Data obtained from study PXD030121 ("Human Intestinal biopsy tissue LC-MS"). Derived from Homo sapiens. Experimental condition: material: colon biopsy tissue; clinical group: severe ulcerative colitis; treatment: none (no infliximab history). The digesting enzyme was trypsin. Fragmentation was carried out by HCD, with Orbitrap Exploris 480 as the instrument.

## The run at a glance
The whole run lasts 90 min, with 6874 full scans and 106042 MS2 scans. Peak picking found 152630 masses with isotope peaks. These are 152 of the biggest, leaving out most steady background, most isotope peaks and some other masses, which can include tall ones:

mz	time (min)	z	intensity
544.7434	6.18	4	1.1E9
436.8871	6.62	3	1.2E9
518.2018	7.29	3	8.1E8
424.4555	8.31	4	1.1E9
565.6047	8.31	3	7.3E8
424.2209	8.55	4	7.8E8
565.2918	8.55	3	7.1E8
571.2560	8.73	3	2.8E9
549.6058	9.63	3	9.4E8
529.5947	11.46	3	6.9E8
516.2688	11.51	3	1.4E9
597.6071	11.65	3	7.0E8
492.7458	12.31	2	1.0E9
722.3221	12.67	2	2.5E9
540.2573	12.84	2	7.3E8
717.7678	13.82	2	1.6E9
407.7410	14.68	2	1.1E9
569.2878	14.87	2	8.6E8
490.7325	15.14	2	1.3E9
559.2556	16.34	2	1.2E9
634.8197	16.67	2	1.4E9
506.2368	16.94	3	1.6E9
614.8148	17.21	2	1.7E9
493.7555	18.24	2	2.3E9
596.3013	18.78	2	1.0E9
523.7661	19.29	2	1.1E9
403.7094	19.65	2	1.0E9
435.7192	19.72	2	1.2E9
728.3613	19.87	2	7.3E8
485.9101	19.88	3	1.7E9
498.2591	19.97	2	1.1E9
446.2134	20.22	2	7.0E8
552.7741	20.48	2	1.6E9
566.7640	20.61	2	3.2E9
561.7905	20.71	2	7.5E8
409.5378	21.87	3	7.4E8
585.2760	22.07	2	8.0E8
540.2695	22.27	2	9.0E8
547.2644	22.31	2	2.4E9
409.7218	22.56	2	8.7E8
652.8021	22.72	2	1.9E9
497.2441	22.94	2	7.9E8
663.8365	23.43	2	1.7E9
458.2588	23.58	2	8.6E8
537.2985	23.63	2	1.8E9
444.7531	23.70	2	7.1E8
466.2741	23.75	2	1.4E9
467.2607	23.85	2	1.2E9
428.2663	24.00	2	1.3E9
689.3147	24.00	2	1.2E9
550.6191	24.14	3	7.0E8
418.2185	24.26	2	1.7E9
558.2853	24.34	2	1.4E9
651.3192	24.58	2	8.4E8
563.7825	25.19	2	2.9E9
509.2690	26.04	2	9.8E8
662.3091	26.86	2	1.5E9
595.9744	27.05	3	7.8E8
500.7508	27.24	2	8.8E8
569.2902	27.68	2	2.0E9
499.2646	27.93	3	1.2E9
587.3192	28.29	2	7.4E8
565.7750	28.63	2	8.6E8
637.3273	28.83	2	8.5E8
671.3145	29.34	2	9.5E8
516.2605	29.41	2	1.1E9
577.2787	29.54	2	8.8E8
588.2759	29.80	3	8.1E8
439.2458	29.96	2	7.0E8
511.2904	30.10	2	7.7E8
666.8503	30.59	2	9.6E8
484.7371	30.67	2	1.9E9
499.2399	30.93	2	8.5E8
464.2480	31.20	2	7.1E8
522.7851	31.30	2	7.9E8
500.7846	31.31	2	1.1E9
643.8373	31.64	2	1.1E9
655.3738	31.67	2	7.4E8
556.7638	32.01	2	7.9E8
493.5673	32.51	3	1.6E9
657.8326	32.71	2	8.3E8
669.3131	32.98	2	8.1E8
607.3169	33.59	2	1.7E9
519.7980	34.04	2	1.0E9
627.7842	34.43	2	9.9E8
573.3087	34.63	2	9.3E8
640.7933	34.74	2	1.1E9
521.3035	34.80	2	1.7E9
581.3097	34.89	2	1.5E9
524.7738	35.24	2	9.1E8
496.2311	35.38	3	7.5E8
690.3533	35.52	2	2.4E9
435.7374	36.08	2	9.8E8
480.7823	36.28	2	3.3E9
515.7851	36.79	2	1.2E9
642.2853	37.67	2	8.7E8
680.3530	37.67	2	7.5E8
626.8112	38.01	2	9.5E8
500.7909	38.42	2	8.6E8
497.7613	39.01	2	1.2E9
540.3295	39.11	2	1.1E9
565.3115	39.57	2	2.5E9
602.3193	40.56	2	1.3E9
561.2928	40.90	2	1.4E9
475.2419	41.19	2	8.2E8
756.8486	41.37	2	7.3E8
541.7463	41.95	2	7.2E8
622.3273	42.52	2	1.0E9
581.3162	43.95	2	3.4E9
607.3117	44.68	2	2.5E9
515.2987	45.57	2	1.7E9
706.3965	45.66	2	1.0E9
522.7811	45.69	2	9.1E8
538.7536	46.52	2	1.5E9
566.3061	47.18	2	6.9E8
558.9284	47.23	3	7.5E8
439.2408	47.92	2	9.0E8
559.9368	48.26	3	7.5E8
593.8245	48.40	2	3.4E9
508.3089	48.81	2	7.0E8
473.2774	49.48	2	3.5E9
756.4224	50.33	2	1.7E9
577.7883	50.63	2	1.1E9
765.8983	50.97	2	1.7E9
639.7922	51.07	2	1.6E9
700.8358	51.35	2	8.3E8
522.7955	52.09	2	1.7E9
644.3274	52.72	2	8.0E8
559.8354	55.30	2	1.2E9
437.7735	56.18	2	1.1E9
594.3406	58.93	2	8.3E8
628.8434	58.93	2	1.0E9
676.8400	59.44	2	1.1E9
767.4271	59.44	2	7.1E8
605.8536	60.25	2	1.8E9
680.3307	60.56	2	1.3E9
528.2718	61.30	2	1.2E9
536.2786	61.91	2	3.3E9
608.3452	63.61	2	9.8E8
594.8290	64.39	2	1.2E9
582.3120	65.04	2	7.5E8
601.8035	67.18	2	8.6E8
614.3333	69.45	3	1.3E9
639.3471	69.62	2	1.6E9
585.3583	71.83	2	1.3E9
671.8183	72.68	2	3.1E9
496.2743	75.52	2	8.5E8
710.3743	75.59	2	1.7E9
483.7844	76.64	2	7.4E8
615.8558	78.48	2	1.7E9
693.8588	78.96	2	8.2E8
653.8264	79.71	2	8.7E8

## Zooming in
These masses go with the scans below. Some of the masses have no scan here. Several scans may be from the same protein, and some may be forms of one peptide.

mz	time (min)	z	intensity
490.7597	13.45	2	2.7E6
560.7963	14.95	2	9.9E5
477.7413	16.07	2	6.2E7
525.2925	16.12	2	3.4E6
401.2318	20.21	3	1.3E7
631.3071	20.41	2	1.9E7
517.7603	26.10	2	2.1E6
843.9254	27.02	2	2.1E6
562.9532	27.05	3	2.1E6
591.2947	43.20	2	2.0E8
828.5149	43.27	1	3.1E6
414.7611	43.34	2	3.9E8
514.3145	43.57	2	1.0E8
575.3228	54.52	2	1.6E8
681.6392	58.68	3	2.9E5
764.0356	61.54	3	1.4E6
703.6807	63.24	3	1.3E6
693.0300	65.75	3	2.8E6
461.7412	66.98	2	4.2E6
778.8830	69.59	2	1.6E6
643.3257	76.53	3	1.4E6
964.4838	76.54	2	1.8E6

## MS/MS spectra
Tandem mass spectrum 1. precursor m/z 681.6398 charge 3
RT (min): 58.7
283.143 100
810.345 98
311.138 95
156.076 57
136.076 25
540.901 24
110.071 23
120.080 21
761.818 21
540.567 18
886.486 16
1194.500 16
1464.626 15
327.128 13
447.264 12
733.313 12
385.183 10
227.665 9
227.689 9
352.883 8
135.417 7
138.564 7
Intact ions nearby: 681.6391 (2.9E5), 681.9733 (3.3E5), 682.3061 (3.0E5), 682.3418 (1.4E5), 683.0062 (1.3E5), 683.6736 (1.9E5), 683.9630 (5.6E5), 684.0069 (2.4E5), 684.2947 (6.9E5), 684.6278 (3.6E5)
Peaks accounted for:
156.076  y1
385.183  y3
1194.500  y9
733.313  y12++
761.818  y13++
810.345  y14++
540.567  y14+++
311.138  b2
283.143  a2
327.128  internal PGGD
110.071  H immonium
120.080  F immonium
136.076  Y immonium
540.901  y14+++ 13C
Ranked matches:
- FYIPGGDVTC[Carbamidomethyl]HYTFTQH (strong)
Source protein: Calcium-binding and coiled-coil domain-containing protein 2 (CALCOCO2, Q13137)

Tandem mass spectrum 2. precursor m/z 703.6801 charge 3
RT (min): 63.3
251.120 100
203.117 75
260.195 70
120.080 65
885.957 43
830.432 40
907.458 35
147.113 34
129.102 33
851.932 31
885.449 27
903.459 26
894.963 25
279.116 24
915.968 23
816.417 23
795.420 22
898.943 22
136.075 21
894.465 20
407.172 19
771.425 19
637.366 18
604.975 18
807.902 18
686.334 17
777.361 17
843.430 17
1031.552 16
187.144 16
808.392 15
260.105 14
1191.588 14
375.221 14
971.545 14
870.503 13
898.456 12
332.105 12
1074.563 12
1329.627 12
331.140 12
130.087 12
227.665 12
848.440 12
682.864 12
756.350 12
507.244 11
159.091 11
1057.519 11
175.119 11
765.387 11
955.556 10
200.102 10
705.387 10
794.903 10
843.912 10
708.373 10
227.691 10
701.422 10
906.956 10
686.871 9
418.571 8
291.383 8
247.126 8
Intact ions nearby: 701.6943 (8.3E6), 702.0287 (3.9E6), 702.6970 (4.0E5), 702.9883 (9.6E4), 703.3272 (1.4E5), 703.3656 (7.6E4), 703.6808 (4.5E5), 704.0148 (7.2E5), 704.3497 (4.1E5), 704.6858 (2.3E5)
Peaks accounted for:
147.113  y1
260.195  y2
375.221  y3
637.366  y5
903.459  y7
1074.563  y8
708.373  y11++
816.417  y13++
851.932  y14++
915.968  y15++
279.116  b2
407.172  b3
129.102  y1-H2O
130.087  y1-NH3
885.449  y7-H2O
1057.519  y8-NH3
807.902  y13-NH3++
843.430  y14-NH3++
906.956  y15-H2O++
907.458  y15-NH3++
251.120  a2
200.102  internal QA
260.105  internal MQ
331.140  internal MQA
120.080  F immonium
136.075  Y immonium
Ranked matches:
- FMQASEDLLK[Carbamyl]EHYVDLK (moderate)
Source protein: Isoform 3 of Nucleoside diphosphate kinase B (NME2, P22392-2) (or a close relative), if the peptide is right

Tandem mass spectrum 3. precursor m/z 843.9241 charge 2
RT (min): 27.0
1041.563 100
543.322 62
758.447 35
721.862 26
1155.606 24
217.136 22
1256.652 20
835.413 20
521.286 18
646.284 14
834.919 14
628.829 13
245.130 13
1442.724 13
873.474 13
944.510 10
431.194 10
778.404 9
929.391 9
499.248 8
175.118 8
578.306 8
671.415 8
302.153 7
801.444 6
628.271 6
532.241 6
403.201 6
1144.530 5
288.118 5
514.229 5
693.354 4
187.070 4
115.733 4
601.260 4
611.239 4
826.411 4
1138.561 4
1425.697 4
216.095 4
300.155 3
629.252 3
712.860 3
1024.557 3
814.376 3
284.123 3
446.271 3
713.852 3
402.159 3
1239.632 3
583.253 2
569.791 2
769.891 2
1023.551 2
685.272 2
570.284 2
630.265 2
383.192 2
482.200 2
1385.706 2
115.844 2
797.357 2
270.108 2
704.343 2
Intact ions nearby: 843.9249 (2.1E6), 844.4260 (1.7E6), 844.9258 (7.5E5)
Peaks accounted for:
175.118  y1
446.271  y4
543.322  y5
671.415  y6
758.447  y7
873.474  y8
944.510  y9
1041.563  y10
521.286  y10++
1155.606  y11
578.306  y11++
1256.652  y12
628.829  y12++
1385.706  y13
693.354  y13++
1442.724  y14
721.862  y14++
778.404  y15++
245.130  b2
302.153  b3
431.194  b4
532.241  b5
646.284  b6
814.376  b8
929.391  b9
1144.530  b11
1023.551  y10-H2O
569.791  y11-NH3++
1239.632  y12-NH3
1425.697  y14-NH3
712.860  y14-H2O++
769.891  y15-NH3++
514.229  b5-H2O
628.271  b6-H2O
629.252  b6-NH3
217.136  a2
403.201  a4
834.919  parent-H2O++
835.413  parent-NH3++
187.070  internal GE
216.095  internal TN
270.108  internal GET-H2O
284.123  internal PAD
288.118  internal GET
300.155  internal LGE
402.159  internal GETN
499.248  internal PADSK
Ranked matches:
- MLGETNPADSKPGTIR (very strong)
Source protein: Isoform 3 of Nucleoside diphosphate kinase B (NME2, P22392-2) (or a close relative)

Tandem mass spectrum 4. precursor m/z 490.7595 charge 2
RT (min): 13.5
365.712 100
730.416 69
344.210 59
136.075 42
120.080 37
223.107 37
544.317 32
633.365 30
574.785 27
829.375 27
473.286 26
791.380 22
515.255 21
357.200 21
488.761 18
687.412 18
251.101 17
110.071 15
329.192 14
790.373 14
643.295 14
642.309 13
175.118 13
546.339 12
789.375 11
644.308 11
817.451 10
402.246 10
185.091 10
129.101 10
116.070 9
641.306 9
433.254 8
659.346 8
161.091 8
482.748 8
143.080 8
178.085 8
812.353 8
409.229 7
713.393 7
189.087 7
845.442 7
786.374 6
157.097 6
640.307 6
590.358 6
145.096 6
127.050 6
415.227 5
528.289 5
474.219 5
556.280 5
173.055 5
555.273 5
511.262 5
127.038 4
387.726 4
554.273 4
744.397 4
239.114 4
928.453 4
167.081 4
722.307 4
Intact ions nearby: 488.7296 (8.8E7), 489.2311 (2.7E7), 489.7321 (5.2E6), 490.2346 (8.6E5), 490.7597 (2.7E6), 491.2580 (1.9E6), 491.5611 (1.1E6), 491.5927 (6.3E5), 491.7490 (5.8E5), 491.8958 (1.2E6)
Peaks accounted for:
175.118  y1
433.254  y3
546.339  y4
633.365  y5
730.416  y6
365.712  y6++
817.451  y7
409.229  y7++
251.101  b2
713.393  y6-NH3
357.200  y6-NH3++
789.375  b7-NH3
223.107  a2
136.075  Y immonium
Ranked matches:
- YSPSLK[Carbamyl]SR (strong)
Source protein: Immunoglobulin heavy variable 2-5 (IGHV2-5, P01817)

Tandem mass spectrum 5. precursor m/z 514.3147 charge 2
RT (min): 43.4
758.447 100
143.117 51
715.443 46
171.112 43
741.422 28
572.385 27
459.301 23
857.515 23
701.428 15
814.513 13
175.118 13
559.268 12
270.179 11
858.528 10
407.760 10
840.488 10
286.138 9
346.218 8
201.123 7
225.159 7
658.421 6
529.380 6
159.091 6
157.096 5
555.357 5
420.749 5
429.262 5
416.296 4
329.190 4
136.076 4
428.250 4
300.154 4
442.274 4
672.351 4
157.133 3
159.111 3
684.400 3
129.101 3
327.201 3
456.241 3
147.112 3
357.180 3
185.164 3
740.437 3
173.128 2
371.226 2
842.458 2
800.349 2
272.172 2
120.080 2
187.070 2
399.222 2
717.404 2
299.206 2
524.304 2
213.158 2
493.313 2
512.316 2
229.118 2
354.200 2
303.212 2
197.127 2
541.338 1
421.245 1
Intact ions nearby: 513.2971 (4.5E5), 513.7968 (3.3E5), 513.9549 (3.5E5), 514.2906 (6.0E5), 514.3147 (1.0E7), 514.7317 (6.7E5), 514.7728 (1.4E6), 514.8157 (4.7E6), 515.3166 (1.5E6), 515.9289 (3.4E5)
Peaks accounted for:
175.118  y1
346.218  y2
459.301  y3
572.385  y4
701.428  y5
758.447  y6
857.515  y7
429.262  y7++
171.112  b2
270.179  b3
327.201  b4
456.241  b5
329.190  y2-NH3
442.274  y3-NH3
555.357  y4-NH3
684.400  y5-NH3
740.437  y6-H2O
741.422  y6-NH3
840.488  y7-NH3
420.749  y7-NH3++
143.117  a2
299.206  a4
428.250  a5
129.101  internal VG-CO
157.096  internal VG
185.164  internal LV-CO
187.070  internal GE
213.158  internal LV
286.138  internal VGE
300.154  internal GEI
399.222  internal LVGE
Ranked matches:
- GLVGEIIK[Carbamyl]R (strong)
Source protein: Isoform 3 of Nucleoside diphosphate kinase B (NME2, P22392-2) (or a close relative)

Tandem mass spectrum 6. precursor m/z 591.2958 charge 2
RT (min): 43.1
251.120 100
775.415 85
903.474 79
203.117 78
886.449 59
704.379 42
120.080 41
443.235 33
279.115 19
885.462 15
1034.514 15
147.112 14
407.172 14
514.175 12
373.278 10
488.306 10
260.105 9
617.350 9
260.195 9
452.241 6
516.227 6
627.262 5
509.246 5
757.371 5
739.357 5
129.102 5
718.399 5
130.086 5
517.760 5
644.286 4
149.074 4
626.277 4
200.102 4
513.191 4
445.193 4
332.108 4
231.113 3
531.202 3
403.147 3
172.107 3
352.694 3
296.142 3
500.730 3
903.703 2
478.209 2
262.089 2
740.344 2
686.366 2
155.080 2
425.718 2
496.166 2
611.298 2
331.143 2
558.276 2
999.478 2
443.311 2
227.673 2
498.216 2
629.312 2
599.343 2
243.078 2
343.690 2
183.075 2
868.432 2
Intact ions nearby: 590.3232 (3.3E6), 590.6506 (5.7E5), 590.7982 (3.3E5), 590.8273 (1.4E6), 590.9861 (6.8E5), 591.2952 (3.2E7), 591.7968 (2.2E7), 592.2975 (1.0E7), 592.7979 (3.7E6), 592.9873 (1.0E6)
Peaks accounted for:
147.112  y1
260.195  y2
373.278  y3
488.306  y4
617.350  y5
704.379  y6
352.694  y6++
775.415  y7
903.474  y8
452.241  y8++
1034.514  y9
517.760  y9++
279.115  b2
407.172  b3
478.209  b4
129.102  y1-H2O
130.086  y1-NH3
599.343  y5-H2O
686.366  y6-H2O
343.690  y6-H2O++
885.462  y8-H2O
886.449  y8-NH3
443.235  y8-H2O++
509.246  y9-NH3++
251.120  a2
172.107  internal QA-CO
200.102  internal QA
260.105  internal MQ
331.143  internal MQA
332.108  internal SED
403.147  internal ASED
445.193  internal SEDL
120.080  F immonium
Ranked matches:
- FMQASEDLLK (very strong)
Source protein: Isoform 3 of Nucleoside diphosphate kinase B (NME2, P22392-2) (or a close relative)

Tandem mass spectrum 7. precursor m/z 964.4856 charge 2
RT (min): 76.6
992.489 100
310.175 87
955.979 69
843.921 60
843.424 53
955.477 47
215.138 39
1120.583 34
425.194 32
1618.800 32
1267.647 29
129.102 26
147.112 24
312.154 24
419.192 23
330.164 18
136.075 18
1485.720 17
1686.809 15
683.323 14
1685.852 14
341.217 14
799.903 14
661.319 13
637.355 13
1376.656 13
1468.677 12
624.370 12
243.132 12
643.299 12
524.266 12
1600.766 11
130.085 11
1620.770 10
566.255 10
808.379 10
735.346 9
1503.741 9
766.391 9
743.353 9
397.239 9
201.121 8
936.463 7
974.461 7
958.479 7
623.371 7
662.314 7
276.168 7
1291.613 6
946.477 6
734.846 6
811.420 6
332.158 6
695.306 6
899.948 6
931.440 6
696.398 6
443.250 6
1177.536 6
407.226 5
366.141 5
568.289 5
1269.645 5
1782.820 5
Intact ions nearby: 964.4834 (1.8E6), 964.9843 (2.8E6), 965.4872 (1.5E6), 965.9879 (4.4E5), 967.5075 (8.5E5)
Peaks accounted for:
147.112  y1
310.175  y2
524.266  y4
637.355  y5
766.391  y6
992.489  y8
1120.583  y9
1267.647  y10
1485.720  y11
743.353  y11++
799.903  y12++
1685.852  y13
843.424  y13++
243.132  b2
330.164  b3
443.250  b4
661.319  b5
808.379  b6
1291.613  b10
1618.800  b13
129.102  y1-H2O
130.085  y1-NH3
1468.677  y11-NH3
734.846  y11-NH3++
312.154  b3-H2O
643.299  b5-H2O
1600.766  b13-H2O
215.138  a2
955.477  parent-H2O++
955.979  parent-NH3++
201.121  internal IS
276.168  internal FK
332.158  internal LW[Dioxidation]
366.141  internal W[Dioxidation]F
419.192  internal SLW[Dioxidation]
566.255  internal SLW[Dioxidation]F
683.323  internal PEELVD
136.075  Y immonium
735.346  y11-NH3++ 13C
843.921  y13++ 13C
Ranked matches:
- EISLW[Dioxidation]FKPEELVDYK (strong)
Source protein: Isoform 3 of Nucleoside diphosphate kinase B (NME2, P22392-2) (or a close relative)

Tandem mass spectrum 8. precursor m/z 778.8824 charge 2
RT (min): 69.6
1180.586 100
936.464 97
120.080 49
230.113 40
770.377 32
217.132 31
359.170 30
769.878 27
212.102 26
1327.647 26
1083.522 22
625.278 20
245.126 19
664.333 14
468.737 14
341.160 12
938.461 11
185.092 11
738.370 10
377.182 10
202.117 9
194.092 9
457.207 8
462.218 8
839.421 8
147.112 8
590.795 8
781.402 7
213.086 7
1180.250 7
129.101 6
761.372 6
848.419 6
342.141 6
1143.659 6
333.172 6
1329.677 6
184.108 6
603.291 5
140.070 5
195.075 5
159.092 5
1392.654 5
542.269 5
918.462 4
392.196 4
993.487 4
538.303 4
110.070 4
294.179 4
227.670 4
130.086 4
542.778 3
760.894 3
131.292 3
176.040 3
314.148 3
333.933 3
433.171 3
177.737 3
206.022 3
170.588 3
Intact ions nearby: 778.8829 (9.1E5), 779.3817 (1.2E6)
Peaks accounted for:
147.112  y1
333.172  y3
462.218  y4
625.278  y5
738.370  y6
839.421  y7
936.464  y8
468.737  y8++
1083.522  y9
542.269  y9++
1180.586  y10
590.795  y10++
1327.647  y11
664.333  y11++
230.113  b2
377.182  b3
129.101  y1-H2O
130.086  y1-NH3
918.462  y8-H2O
212.102  b2-H2O
213.086  b2-NH3
359.170  b3-H2O
457.207  b4-NH3
603.291  b5-H2O
1392.654  b12-H2O
202.117  a2
769.878  parent-H2O++
770.377  parent-NH3++
217.132  internal FP-CO
245.126  internal FP
392.196  internal FPF
120.080  F immonium
Ranked matches:
- QTFPFPTIYEGEK (very strong)
Source protein: Small membrane A-kinase anchor protein (C2orf88, Q9BSF0)

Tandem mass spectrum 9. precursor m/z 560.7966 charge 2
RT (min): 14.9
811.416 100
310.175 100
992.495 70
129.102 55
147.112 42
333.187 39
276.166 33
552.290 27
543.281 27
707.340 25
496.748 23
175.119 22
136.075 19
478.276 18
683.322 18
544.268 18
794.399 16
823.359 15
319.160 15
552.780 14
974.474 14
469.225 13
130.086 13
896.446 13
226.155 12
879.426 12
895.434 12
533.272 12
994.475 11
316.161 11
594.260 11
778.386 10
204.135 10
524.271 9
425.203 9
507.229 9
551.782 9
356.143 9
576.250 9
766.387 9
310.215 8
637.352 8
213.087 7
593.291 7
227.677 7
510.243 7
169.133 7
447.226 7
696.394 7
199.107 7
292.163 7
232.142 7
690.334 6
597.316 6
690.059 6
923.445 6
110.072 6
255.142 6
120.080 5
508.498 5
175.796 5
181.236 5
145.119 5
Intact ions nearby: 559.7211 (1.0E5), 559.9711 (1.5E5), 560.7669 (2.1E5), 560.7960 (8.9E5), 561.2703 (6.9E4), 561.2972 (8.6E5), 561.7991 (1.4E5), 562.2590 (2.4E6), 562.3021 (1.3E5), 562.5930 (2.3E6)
Against scan 7, this peptide measures about 807.38 Da lighter. Recurring here: that scan's y1, y2, y4, y5, y6 and y8. Shifted by that mass: that scan's b13 to 811.416 (b7 here).
Peaks accounted for:
147.112  y1
310.175  y2
425.203  y3
524.271  y4
637.352  y5
766.387  y6
895.434  y7
992.495  y8
496.748  y8++
226.155  b2
597.316  b5
696.394  b6
811.416  b7
974.474  b8
129.102  y1-H2O
130.086  y1-NH3
292.163  y2-H2O
794.399  b7-NH3
551.782  parent-H2O++
552.290  parent-NH3++
356.143  internal PEE
469.225  internal PEEL
683.322  internal PEELVD
136.075  Y immonium
Ranked matches:
- KPEELVDYK (very strong)
Source protein: Isoform 3 of Nucleoside diphosphate kinase B (NME2, P22392-2) (or a close relative)

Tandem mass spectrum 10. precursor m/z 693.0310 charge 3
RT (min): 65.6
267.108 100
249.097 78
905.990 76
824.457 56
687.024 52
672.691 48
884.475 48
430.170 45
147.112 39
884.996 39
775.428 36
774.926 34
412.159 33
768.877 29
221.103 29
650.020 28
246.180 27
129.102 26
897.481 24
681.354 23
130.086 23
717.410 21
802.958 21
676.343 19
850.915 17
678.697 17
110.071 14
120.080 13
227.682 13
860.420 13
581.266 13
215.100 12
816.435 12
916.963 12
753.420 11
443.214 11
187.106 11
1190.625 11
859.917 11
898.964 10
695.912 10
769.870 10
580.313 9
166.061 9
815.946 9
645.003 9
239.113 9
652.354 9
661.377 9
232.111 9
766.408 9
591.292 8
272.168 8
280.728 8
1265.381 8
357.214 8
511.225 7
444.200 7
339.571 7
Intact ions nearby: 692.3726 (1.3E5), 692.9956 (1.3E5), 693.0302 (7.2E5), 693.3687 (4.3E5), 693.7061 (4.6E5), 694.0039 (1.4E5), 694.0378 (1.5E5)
Peaks accounted for:
147.112  y1
246.180  y2
717.410  y12++
774.926  y13++
824.457  y14++
905.990  y15++
650.020  y16+++
267.108  b2
430.170  b3
859.917  b14++
129.102  y1-H2O
130.086  y1-NH3
652.354  y11-NH3++
766.408  y13-NH3++
815.946  y14-NH3++
897.481  y15-NH3++
249.097  b2-H2O
412.159  b3-H2O
511.225  b4-H2O
591.292  b9-H2O++
850.915  b14-H2O++
239.113  a2
687.024  parent-H2O+++
187.106  internal VD-CO
215.100  internal VD
110.071  H immonium
120.080  F immonium
775.428  y13++ 13C
860.420  b14++ 13C
Ranked matches:
- EHYVDLK[Carbamyl]DRPFFAGLVK (very weak)
Source protein: Isoform 3 of Nucleoside diphosphate kinase B (NME2, P22392-2) (or a close relative), if the peptide is right

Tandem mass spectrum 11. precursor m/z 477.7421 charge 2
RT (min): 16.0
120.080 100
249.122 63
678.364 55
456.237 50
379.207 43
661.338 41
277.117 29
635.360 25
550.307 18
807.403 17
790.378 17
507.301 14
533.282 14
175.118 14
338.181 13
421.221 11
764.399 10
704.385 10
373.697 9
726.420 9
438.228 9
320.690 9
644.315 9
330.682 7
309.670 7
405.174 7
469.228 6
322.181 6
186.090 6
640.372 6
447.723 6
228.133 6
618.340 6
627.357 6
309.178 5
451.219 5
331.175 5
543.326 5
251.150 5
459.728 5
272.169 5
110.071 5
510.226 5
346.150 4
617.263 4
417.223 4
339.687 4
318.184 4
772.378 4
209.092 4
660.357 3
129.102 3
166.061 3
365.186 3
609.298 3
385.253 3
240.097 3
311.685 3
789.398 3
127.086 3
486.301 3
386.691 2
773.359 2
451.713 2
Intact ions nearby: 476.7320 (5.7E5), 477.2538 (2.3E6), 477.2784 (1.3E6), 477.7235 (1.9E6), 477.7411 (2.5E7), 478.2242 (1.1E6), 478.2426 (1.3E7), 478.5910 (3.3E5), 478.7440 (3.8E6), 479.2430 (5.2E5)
Peaks accounted for:
175.118  y1
379.207  y3
550.307  y4
678.364  y5
339.687  y5++
807.403  y6
277.117  b2
405.174  b3
533.282  y4-NH3
661.338  y5-NH3
331.175  y5-NH3++
789.398  y6-H2O
790.378  y6-NH3
249.122  a2
469.228  parent-NH3++
120.080  F immonium
Ranked matches:
- FEQK[Carbamyl]GFR (strong)
Source protein: Isoform 3 of Nucleoside diphosphate kinase B (NME2, P22392-2) (or a close relative)

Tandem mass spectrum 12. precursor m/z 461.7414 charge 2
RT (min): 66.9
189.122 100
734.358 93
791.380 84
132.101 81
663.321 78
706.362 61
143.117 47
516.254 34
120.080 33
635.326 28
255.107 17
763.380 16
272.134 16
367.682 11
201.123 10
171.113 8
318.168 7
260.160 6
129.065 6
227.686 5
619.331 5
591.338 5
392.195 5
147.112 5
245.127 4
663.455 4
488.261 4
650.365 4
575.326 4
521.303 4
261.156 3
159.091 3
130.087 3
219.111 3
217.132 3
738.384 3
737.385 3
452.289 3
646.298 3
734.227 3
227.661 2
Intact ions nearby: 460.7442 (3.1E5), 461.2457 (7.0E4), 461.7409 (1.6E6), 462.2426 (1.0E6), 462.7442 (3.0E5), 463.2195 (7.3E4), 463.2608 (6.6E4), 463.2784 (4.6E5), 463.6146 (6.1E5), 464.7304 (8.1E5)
Peaks accounted for:
132.101  y1
189.122  y2
260.160  y3
272.134  b2
516.254  b4
663.321  b5
734.358  b6
367.682  b6++
791.380  b7
171.113  y2-H2O
255.107  b2-NH3
646.298  b5-NH3
488.261  a4
635.326  a5
706.362  a6
763.380  a7
129.065  internal AG
217.132  internal PF-CO
219.111  internal FA
245.127  internal PF
392.195  internal PFF
120.080  F immonium
Ranked matches:
- DRPFFAGL (very strong)
Source protein: Isoform 3 of Nucleoside diphosphate kinase B (NME2, P22392-2) (or a close relative)

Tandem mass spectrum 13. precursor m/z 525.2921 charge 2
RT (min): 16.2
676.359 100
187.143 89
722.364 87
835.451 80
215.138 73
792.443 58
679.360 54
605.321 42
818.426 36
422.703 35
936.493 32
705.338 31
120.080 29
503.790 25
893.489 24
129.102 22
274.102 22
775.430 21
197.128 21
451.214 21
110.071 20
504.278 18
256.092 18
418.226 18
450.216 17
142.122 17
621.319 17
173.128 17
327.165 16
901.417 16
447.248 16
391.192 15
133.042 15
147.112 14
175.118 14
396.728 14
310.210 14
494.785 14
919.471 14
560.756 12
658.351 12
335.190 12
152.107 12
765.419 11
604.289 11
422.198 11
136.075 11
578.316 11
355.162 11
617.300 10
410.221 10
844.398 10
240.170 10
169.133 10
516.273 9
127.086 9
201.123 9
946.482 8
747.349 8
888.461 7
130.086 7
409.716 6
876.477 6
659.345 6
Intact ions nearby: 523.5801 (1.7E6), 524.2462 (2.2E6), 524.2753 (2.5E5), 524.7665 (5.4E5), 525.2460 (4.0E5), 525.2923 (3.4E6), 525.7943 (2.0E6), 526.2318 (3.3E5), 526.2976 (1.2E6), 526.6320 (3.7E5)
Peaks accounted for:
147.112  y1
335.190  y3
450.216  y4
621.319  y5
722.364  y6
835.451  y7
418.226  y7++
936.493  y8
215.138  b2
129.102  y1-H2O
130.086  y1-NH3
604.289  y5-NH3
705.338  y6-NH3
818.426  y7-NH3
409.716  y7-NH3++
919.471  y8-NH3
197.128  b2-H2O
310.210  b3-H2O
187.143  a2
Ranked matches:
- LTITK[Carbamyl]DTSK (strong)
Source protein: Immunoglobulin heavy variable 2-5 (IGHV2-5, P01817)

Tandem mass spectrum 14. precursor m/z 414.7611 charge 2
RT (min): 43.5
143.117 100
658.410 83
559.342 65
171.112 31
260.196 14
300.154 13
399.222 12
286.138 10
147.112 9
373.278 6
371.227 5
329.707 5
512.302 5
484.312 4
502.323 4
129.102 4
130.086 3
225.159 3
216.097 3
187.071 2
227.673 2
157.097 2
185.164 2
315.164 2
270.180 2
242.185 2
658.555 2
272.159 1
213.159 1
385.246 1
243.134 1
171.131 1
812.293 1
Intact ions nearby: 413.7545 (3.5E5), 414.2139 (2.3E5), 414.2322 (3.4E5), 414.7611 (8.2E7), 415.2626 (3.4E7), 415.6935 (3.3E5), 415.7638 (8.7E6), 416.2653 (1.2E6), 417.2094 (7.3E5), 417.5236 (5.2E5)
Compared with scan 5, this peptide measures about 199.11 Da lighter. The peaks in common include that scan's b2 and b3. Moved by the same mass: scan 5's y2 to 147.112 (y1 here), y3 to 260.196 (y2 here), y4 to 373.278 (y3 here), y5 to 502.323 (y4 here), y6 to 559.342 (y5 here).
Peaks accounted for:
147.112  y1
260.196  y2
373.278  y3
502.323  y4
559.342  y5
658.410  y6
329.707  y6++
171.112  b2
270.180  b3
129.102  y1-H2O
130.086  y1-NH3
484.312  y4-H2O
143.117  a2
242.185  a3
157.097  internal VG
185.164  internal LV-CO
187.071  internal GE
213.159  internal LV
243.134  internal EI
286.138  internal VGE
300.154  internal GEI
399.222  internal LVGE
Ranked matches:
- GLVGEIIK (very strong)
Source protein: Isoform 3 of Nucleoside diphosphate kinase B (NME2, P22392-2) (or a close relative)

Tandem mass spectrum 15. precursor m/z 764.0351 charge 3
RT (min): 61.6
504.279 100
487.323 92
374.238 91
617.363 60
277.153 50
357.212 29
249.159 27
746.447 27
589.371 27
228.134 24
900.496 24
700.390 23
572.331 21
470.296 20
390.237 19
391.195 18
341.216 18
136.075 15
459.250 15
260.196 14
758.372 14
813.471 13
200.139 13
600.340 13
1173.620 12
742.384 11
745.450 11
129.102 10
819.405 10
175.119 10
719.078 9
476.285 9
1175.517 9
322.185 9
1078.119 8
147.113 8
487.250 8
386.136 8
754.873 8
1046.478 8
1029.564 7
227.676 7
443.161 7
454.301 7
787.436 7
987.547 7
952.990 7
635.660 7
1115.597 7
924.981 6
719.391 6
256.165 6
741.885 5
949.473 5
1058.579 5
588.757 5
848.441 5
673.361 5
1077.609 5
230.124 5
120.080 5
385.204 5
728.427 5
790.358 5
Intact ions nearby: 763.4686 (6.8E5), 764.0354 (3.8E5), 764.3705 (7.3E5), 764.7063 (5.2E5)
Peaks accounted for:
175.119  y1
322.185  y2
459.250  y3
230.124  y3++
572.331  y4
700.390  y5
813.471  y6
900.496  y7
1115.597  y9
819.405  y13++
952.990  y16++
635.660  y16+++
673.361  y17+++
386.136  b3
443.161  b4
790.358  b7
1046.478  b9
1175.517  b10
741.885  y12-H2O++
758.372  parent-NH3+++
120.080  F immonium
Ranked matches:
- C[Pyro-carbamidomethyl]ELGPLHQQESQSLQLHFR (moderate)
Source protein: Integrin alpha-5 (ITGA5, P08648), if the peptide is right

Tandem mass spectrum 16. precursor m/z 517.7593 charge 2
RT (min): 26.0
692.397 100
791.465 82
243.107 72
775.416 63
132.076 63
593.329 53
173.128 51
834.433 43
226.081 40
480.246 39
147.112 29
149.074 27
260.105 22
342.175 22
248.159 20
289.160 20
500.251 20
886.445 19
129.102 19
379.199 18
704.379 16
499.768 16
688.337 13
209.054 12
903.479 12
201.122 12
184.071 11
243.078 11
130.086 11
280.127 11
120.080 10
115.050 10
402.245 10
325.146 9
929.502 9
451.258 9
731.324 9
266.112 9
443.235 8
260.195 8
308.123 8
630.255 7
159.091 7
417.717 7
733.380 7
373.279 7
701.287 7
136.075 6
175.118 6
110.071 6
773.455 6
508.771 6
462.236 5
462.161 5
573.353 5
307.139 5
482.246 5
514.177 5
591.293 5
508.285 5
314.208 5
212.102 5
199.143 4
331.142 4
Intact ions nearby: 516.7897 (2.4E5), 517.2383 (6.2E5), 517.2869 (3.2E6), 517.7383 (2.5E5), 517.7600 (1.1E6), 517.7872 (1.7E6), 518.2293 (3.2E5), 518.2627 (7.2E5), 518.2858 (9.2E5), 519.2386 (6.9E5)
Relative to scan 6, the neutral mass is about 147.07 Da lighter. Shared peaks include that scan's y1, y2, y3, y6, y7 and y8. Shifted by that mass: scan 6's b3 to 260.105 (b2 here), b4 to 331.142 (b3 here).
Peaks accounted for:
147.112  y1
260.195  y2
373.279  y3
704.379  y6
775.416  y7
903.479  y8
260.105  b2
331.142  b3
129.102  y1-H2O
130.086  y1-NH3
886.445  y8-NH3
443.235  y8-H2O++
243.078  b2-NH3
Ranked matches:
- MQASEDLLK (very strong)
Source protein: Isoform 3 of Nucleoside diphosphate kinase B (NME2, P22392-2) (or a close relative)

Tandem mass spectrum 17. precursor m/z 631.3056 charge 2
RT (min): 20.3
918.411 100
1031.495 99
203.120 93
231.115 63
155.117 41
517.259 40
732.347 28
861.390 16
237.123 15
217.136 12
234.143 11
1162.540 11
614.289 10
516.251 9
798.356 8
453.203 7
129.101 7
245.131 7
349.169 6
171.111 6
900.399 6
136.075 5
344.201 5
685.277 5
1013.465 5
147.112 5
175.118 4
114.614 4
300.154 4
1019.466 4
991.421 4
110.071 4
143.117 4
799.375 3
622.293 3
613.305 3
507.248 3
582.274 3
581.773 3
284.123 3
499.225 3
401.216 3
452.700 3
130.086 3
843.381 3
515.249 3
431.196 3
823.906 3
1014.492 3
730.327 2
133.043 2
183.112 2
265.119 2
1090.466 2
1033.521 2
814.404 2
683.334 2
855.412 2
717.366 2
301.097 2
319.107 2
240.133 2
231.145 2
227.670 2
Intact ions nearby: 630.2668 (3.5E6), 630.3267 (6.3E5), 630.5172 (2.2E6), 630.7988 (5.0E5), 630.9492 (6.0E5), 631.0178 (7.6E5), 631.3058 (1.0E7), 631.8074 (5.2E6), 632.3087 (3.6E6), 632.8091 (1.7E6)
Peaks accounted for:
147.112  y1
234.143  y2
349.169  y3
517.259  y5
732.347  y7
861.390  y8
431.196  y8++
918.411  y9
1031.495  y10
516.251  y10++
1162.540  y11
581.773  y11++
231.115  b2
344.201  b3
401.216  b4
129.101  y1-H2O
130.086  y1-NH3
843.381  y8-H2O
900.399  y9-H2O
507.248  y10-H2O++
203.120  a2
143.117  internal LG-CO
171.111  internal LG
217.136  internal ML-CO
245.131  internal ML
284.123  internal PAD
300.154  internal LGE
582.274  y11++ 13C
Ranked matches:
- VMLGETNPADSK (very strong)
Source protein: Isoform 3 of Nucleoside diphosphate kinase B (NME2, P22392-2) (or a close relative)

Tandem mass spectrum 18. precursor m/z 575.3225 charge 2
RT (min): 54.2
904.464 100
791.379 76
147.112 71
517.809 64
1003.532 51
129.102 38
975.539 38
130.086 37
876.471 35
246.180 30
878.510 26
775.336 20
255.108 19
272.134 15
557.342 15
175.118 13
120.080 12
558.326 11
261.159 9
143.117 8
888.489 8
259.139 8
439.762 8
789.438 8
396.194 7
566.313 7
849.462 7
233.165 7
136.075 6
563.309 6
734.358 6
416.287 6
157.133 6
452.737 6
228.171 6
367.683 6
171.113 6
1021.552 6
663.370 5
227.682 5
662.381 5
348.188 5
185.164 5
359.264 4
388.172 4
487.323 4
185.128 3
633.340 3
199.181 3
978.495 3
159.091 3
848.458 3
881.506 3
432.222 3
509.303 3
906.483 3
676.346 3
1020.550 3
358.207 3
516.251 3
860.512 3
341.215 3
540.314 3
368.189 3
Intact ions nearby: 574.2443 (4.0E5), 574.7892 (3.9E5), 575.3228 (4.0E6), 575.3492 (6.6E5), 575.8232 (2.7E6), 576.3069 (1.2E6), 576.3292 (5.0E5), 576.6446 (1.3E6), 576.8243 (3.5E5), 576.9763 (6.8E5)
Against scan 12, this peptide measures about 227.16 Da heavier. Recurring here: scan 12's b2, b4, b6, b6++ and b7. Shifted by that mass: scan 12's y1 to 359.264 (y3 here), y2 to 416.287 (y4 here), y3 to 487.323 (y5 here).
Peaks accounted for:
147.112  y1
246.180  y2
359.264  y3
416.287  y4
487.323  y5
878.510  y8
439.762  y8++
517.809  y9++
272.134  b2
516.251  b4
734.358  b6
367.683  b6++
791.379  b7
396.194  b7++
904.464  b8
452.737  b8++
1003.532  b9
129.102  y1-H2O
130.086  y1-NH3
228.171  y2-H2O
255.108  b2-NH3
876.471  a8
975.539  a9
566.313  parent-H2O++
143.117  internal GL-CO
171.113  internal GL
341.215  internal AGLV
633.340  internal PFFAGL
120.080  F immonium
Ranked matches:
- DRPFFAGLVK (very strong)
Source protein: Isoform 3 of Nucleoside diphosphate kinase B (NME2, P22392-2) (or a close relative)

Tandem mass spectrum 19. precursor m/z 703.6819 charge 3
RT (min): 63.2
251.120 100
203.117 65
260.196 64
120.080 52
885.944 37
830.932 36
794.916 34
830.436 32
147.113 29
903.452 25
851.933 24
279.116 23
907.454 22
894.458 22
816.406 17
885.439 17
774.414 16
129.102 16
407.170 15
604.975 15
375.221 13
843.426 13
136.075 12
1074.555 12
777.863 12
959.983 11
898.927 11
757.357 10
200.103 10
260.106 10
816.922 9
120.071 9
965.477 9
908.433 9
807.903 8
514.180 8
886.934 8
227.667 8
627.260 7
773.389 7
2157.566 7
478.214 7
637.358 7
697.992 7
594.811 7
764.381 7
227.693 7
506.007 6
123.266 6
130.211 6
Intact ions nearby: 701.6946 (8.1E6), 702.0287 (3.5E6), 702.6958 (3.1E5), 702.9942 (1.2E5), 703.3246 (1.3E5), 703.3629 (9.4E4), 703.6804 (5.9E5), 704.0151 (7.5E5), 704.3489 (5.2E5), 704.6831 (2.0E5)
Compared with scan 6, this peptide measures about 927.45 Da heavier. Recurring here: scan 6's b2, b3, b4, y1 and y2. Moved by the same mass, divided by the ion's charge: that scan's y6++ to 816.406 (y13++ here).
Peaks accounted for:
147.113  y1
260.196  y2
375.221  y3
637.358  y5
774.414  y6
903.452  y7
1074.555  y8
816.406  y13++
851.933  y14++
279.116  b2
407.170  b3
478.214  b4
129.102  y1-H2O
885.439  y7-H2O
764.381  y12-NH3++
807.903  y13-NH3++
843.426  y14-NH3++
907.454  y15-NH3++
251.120  a2
200.103  internal QA
260.106  internal MQ
120.080  F immonium
136.075  Y immonium
Ranked matches:
- FMQASEDLLK[Carbamyl]EHYVDLK (strong)
Source protein: Isoform 3 of Nucleoside diphosphate kinase B (NME2, P22392-2) (or a close relative)

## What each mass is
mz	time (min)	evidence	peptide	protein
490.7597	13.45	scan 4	YSPSLK[Carbamyl]SR	IGHV2-5
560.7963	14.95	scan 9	KPEELVDYK	NME2 (or a close relative)
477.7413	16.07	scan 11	FEQK[Carbamyl]GFR	NME2 (or a close relative)
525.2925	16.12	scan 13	LTITK[Carbamyl]DTSK	IGHV2-5
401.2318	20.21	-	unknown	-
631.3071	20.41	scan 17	VMLGETNPADSK	NME2 (or a close relative)
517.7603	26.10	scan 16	MQASEDLLK	NME2 (or a close relative)
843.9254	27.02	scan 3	MLGETNPADSKPGTIR	NME2 (or a close relative)
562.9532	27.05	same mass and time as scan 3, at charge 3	MLGETNPADSKPGTIR	NME2 (or a close relative)
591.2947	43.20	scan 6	FMQASEDLLK	NME2 (or a close relative)
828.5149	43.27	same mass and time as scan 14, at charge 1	GLVGEIIK	NME2 (or a close relative)
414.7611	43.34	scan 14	GLVGEIIK	NME2 (or a close relative)
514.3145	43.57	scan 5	GLVGEIIK[Carbamyl]R	NME2 (or a close relative)
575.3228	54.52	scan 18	DRPFFAGLVK	NME2 (or a close relative)
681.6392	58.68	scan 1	FYIPGGDVTC[Carbamidomethyl]HYTFTQH	CALCOCO2
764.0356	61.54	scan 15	C[Pyro-carbamidomethyl]ELGPLHQQESQSLQLHFR (uncertain)	ITGA5, if the peptide is right
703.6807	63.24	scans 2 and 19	FMQASEDLLK[Carbamyl]EHYVDLK	NME2 (or a close relative)
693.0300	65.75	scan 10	EHYVDLK[Carbamyl]DRPFFAGLVK (only a guess)	NME2 (or a close relative), if the peptide is right
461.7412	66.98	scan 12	DRPFFAGL	NME2 (or a close relative)
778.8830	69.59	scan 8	QTFPFPTIYEGEK	C2orf88
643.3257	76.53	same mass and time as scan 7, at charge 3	EISLW[Dioxidation]FKPEELVDYK	NME2 (or a close relative)
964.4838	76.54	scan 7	EISLW[Dioxidation]FKPEELVDYK	NME2 (or a close relative)

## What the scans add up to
- Scans 3, 5, 6, 7, 9, 11, 12, 14, 16, 17, 18 and 19: 12 peptides of Isoform 3 of Nucleoside diphosphate kinase B (NME2, P22392-2). These scans cover residues 19-34, 40-66, 89-105 and 244-258 of its 267 residues. Each could also come from a close relative. Scans 2 and 10 may belong here too.
- Scans 4 and 13: 2 peptides of Immunoglobulin heavy variable 2-5 (IGHV2-5, P01817). These scans cover residues 80-96 of its 119 residues.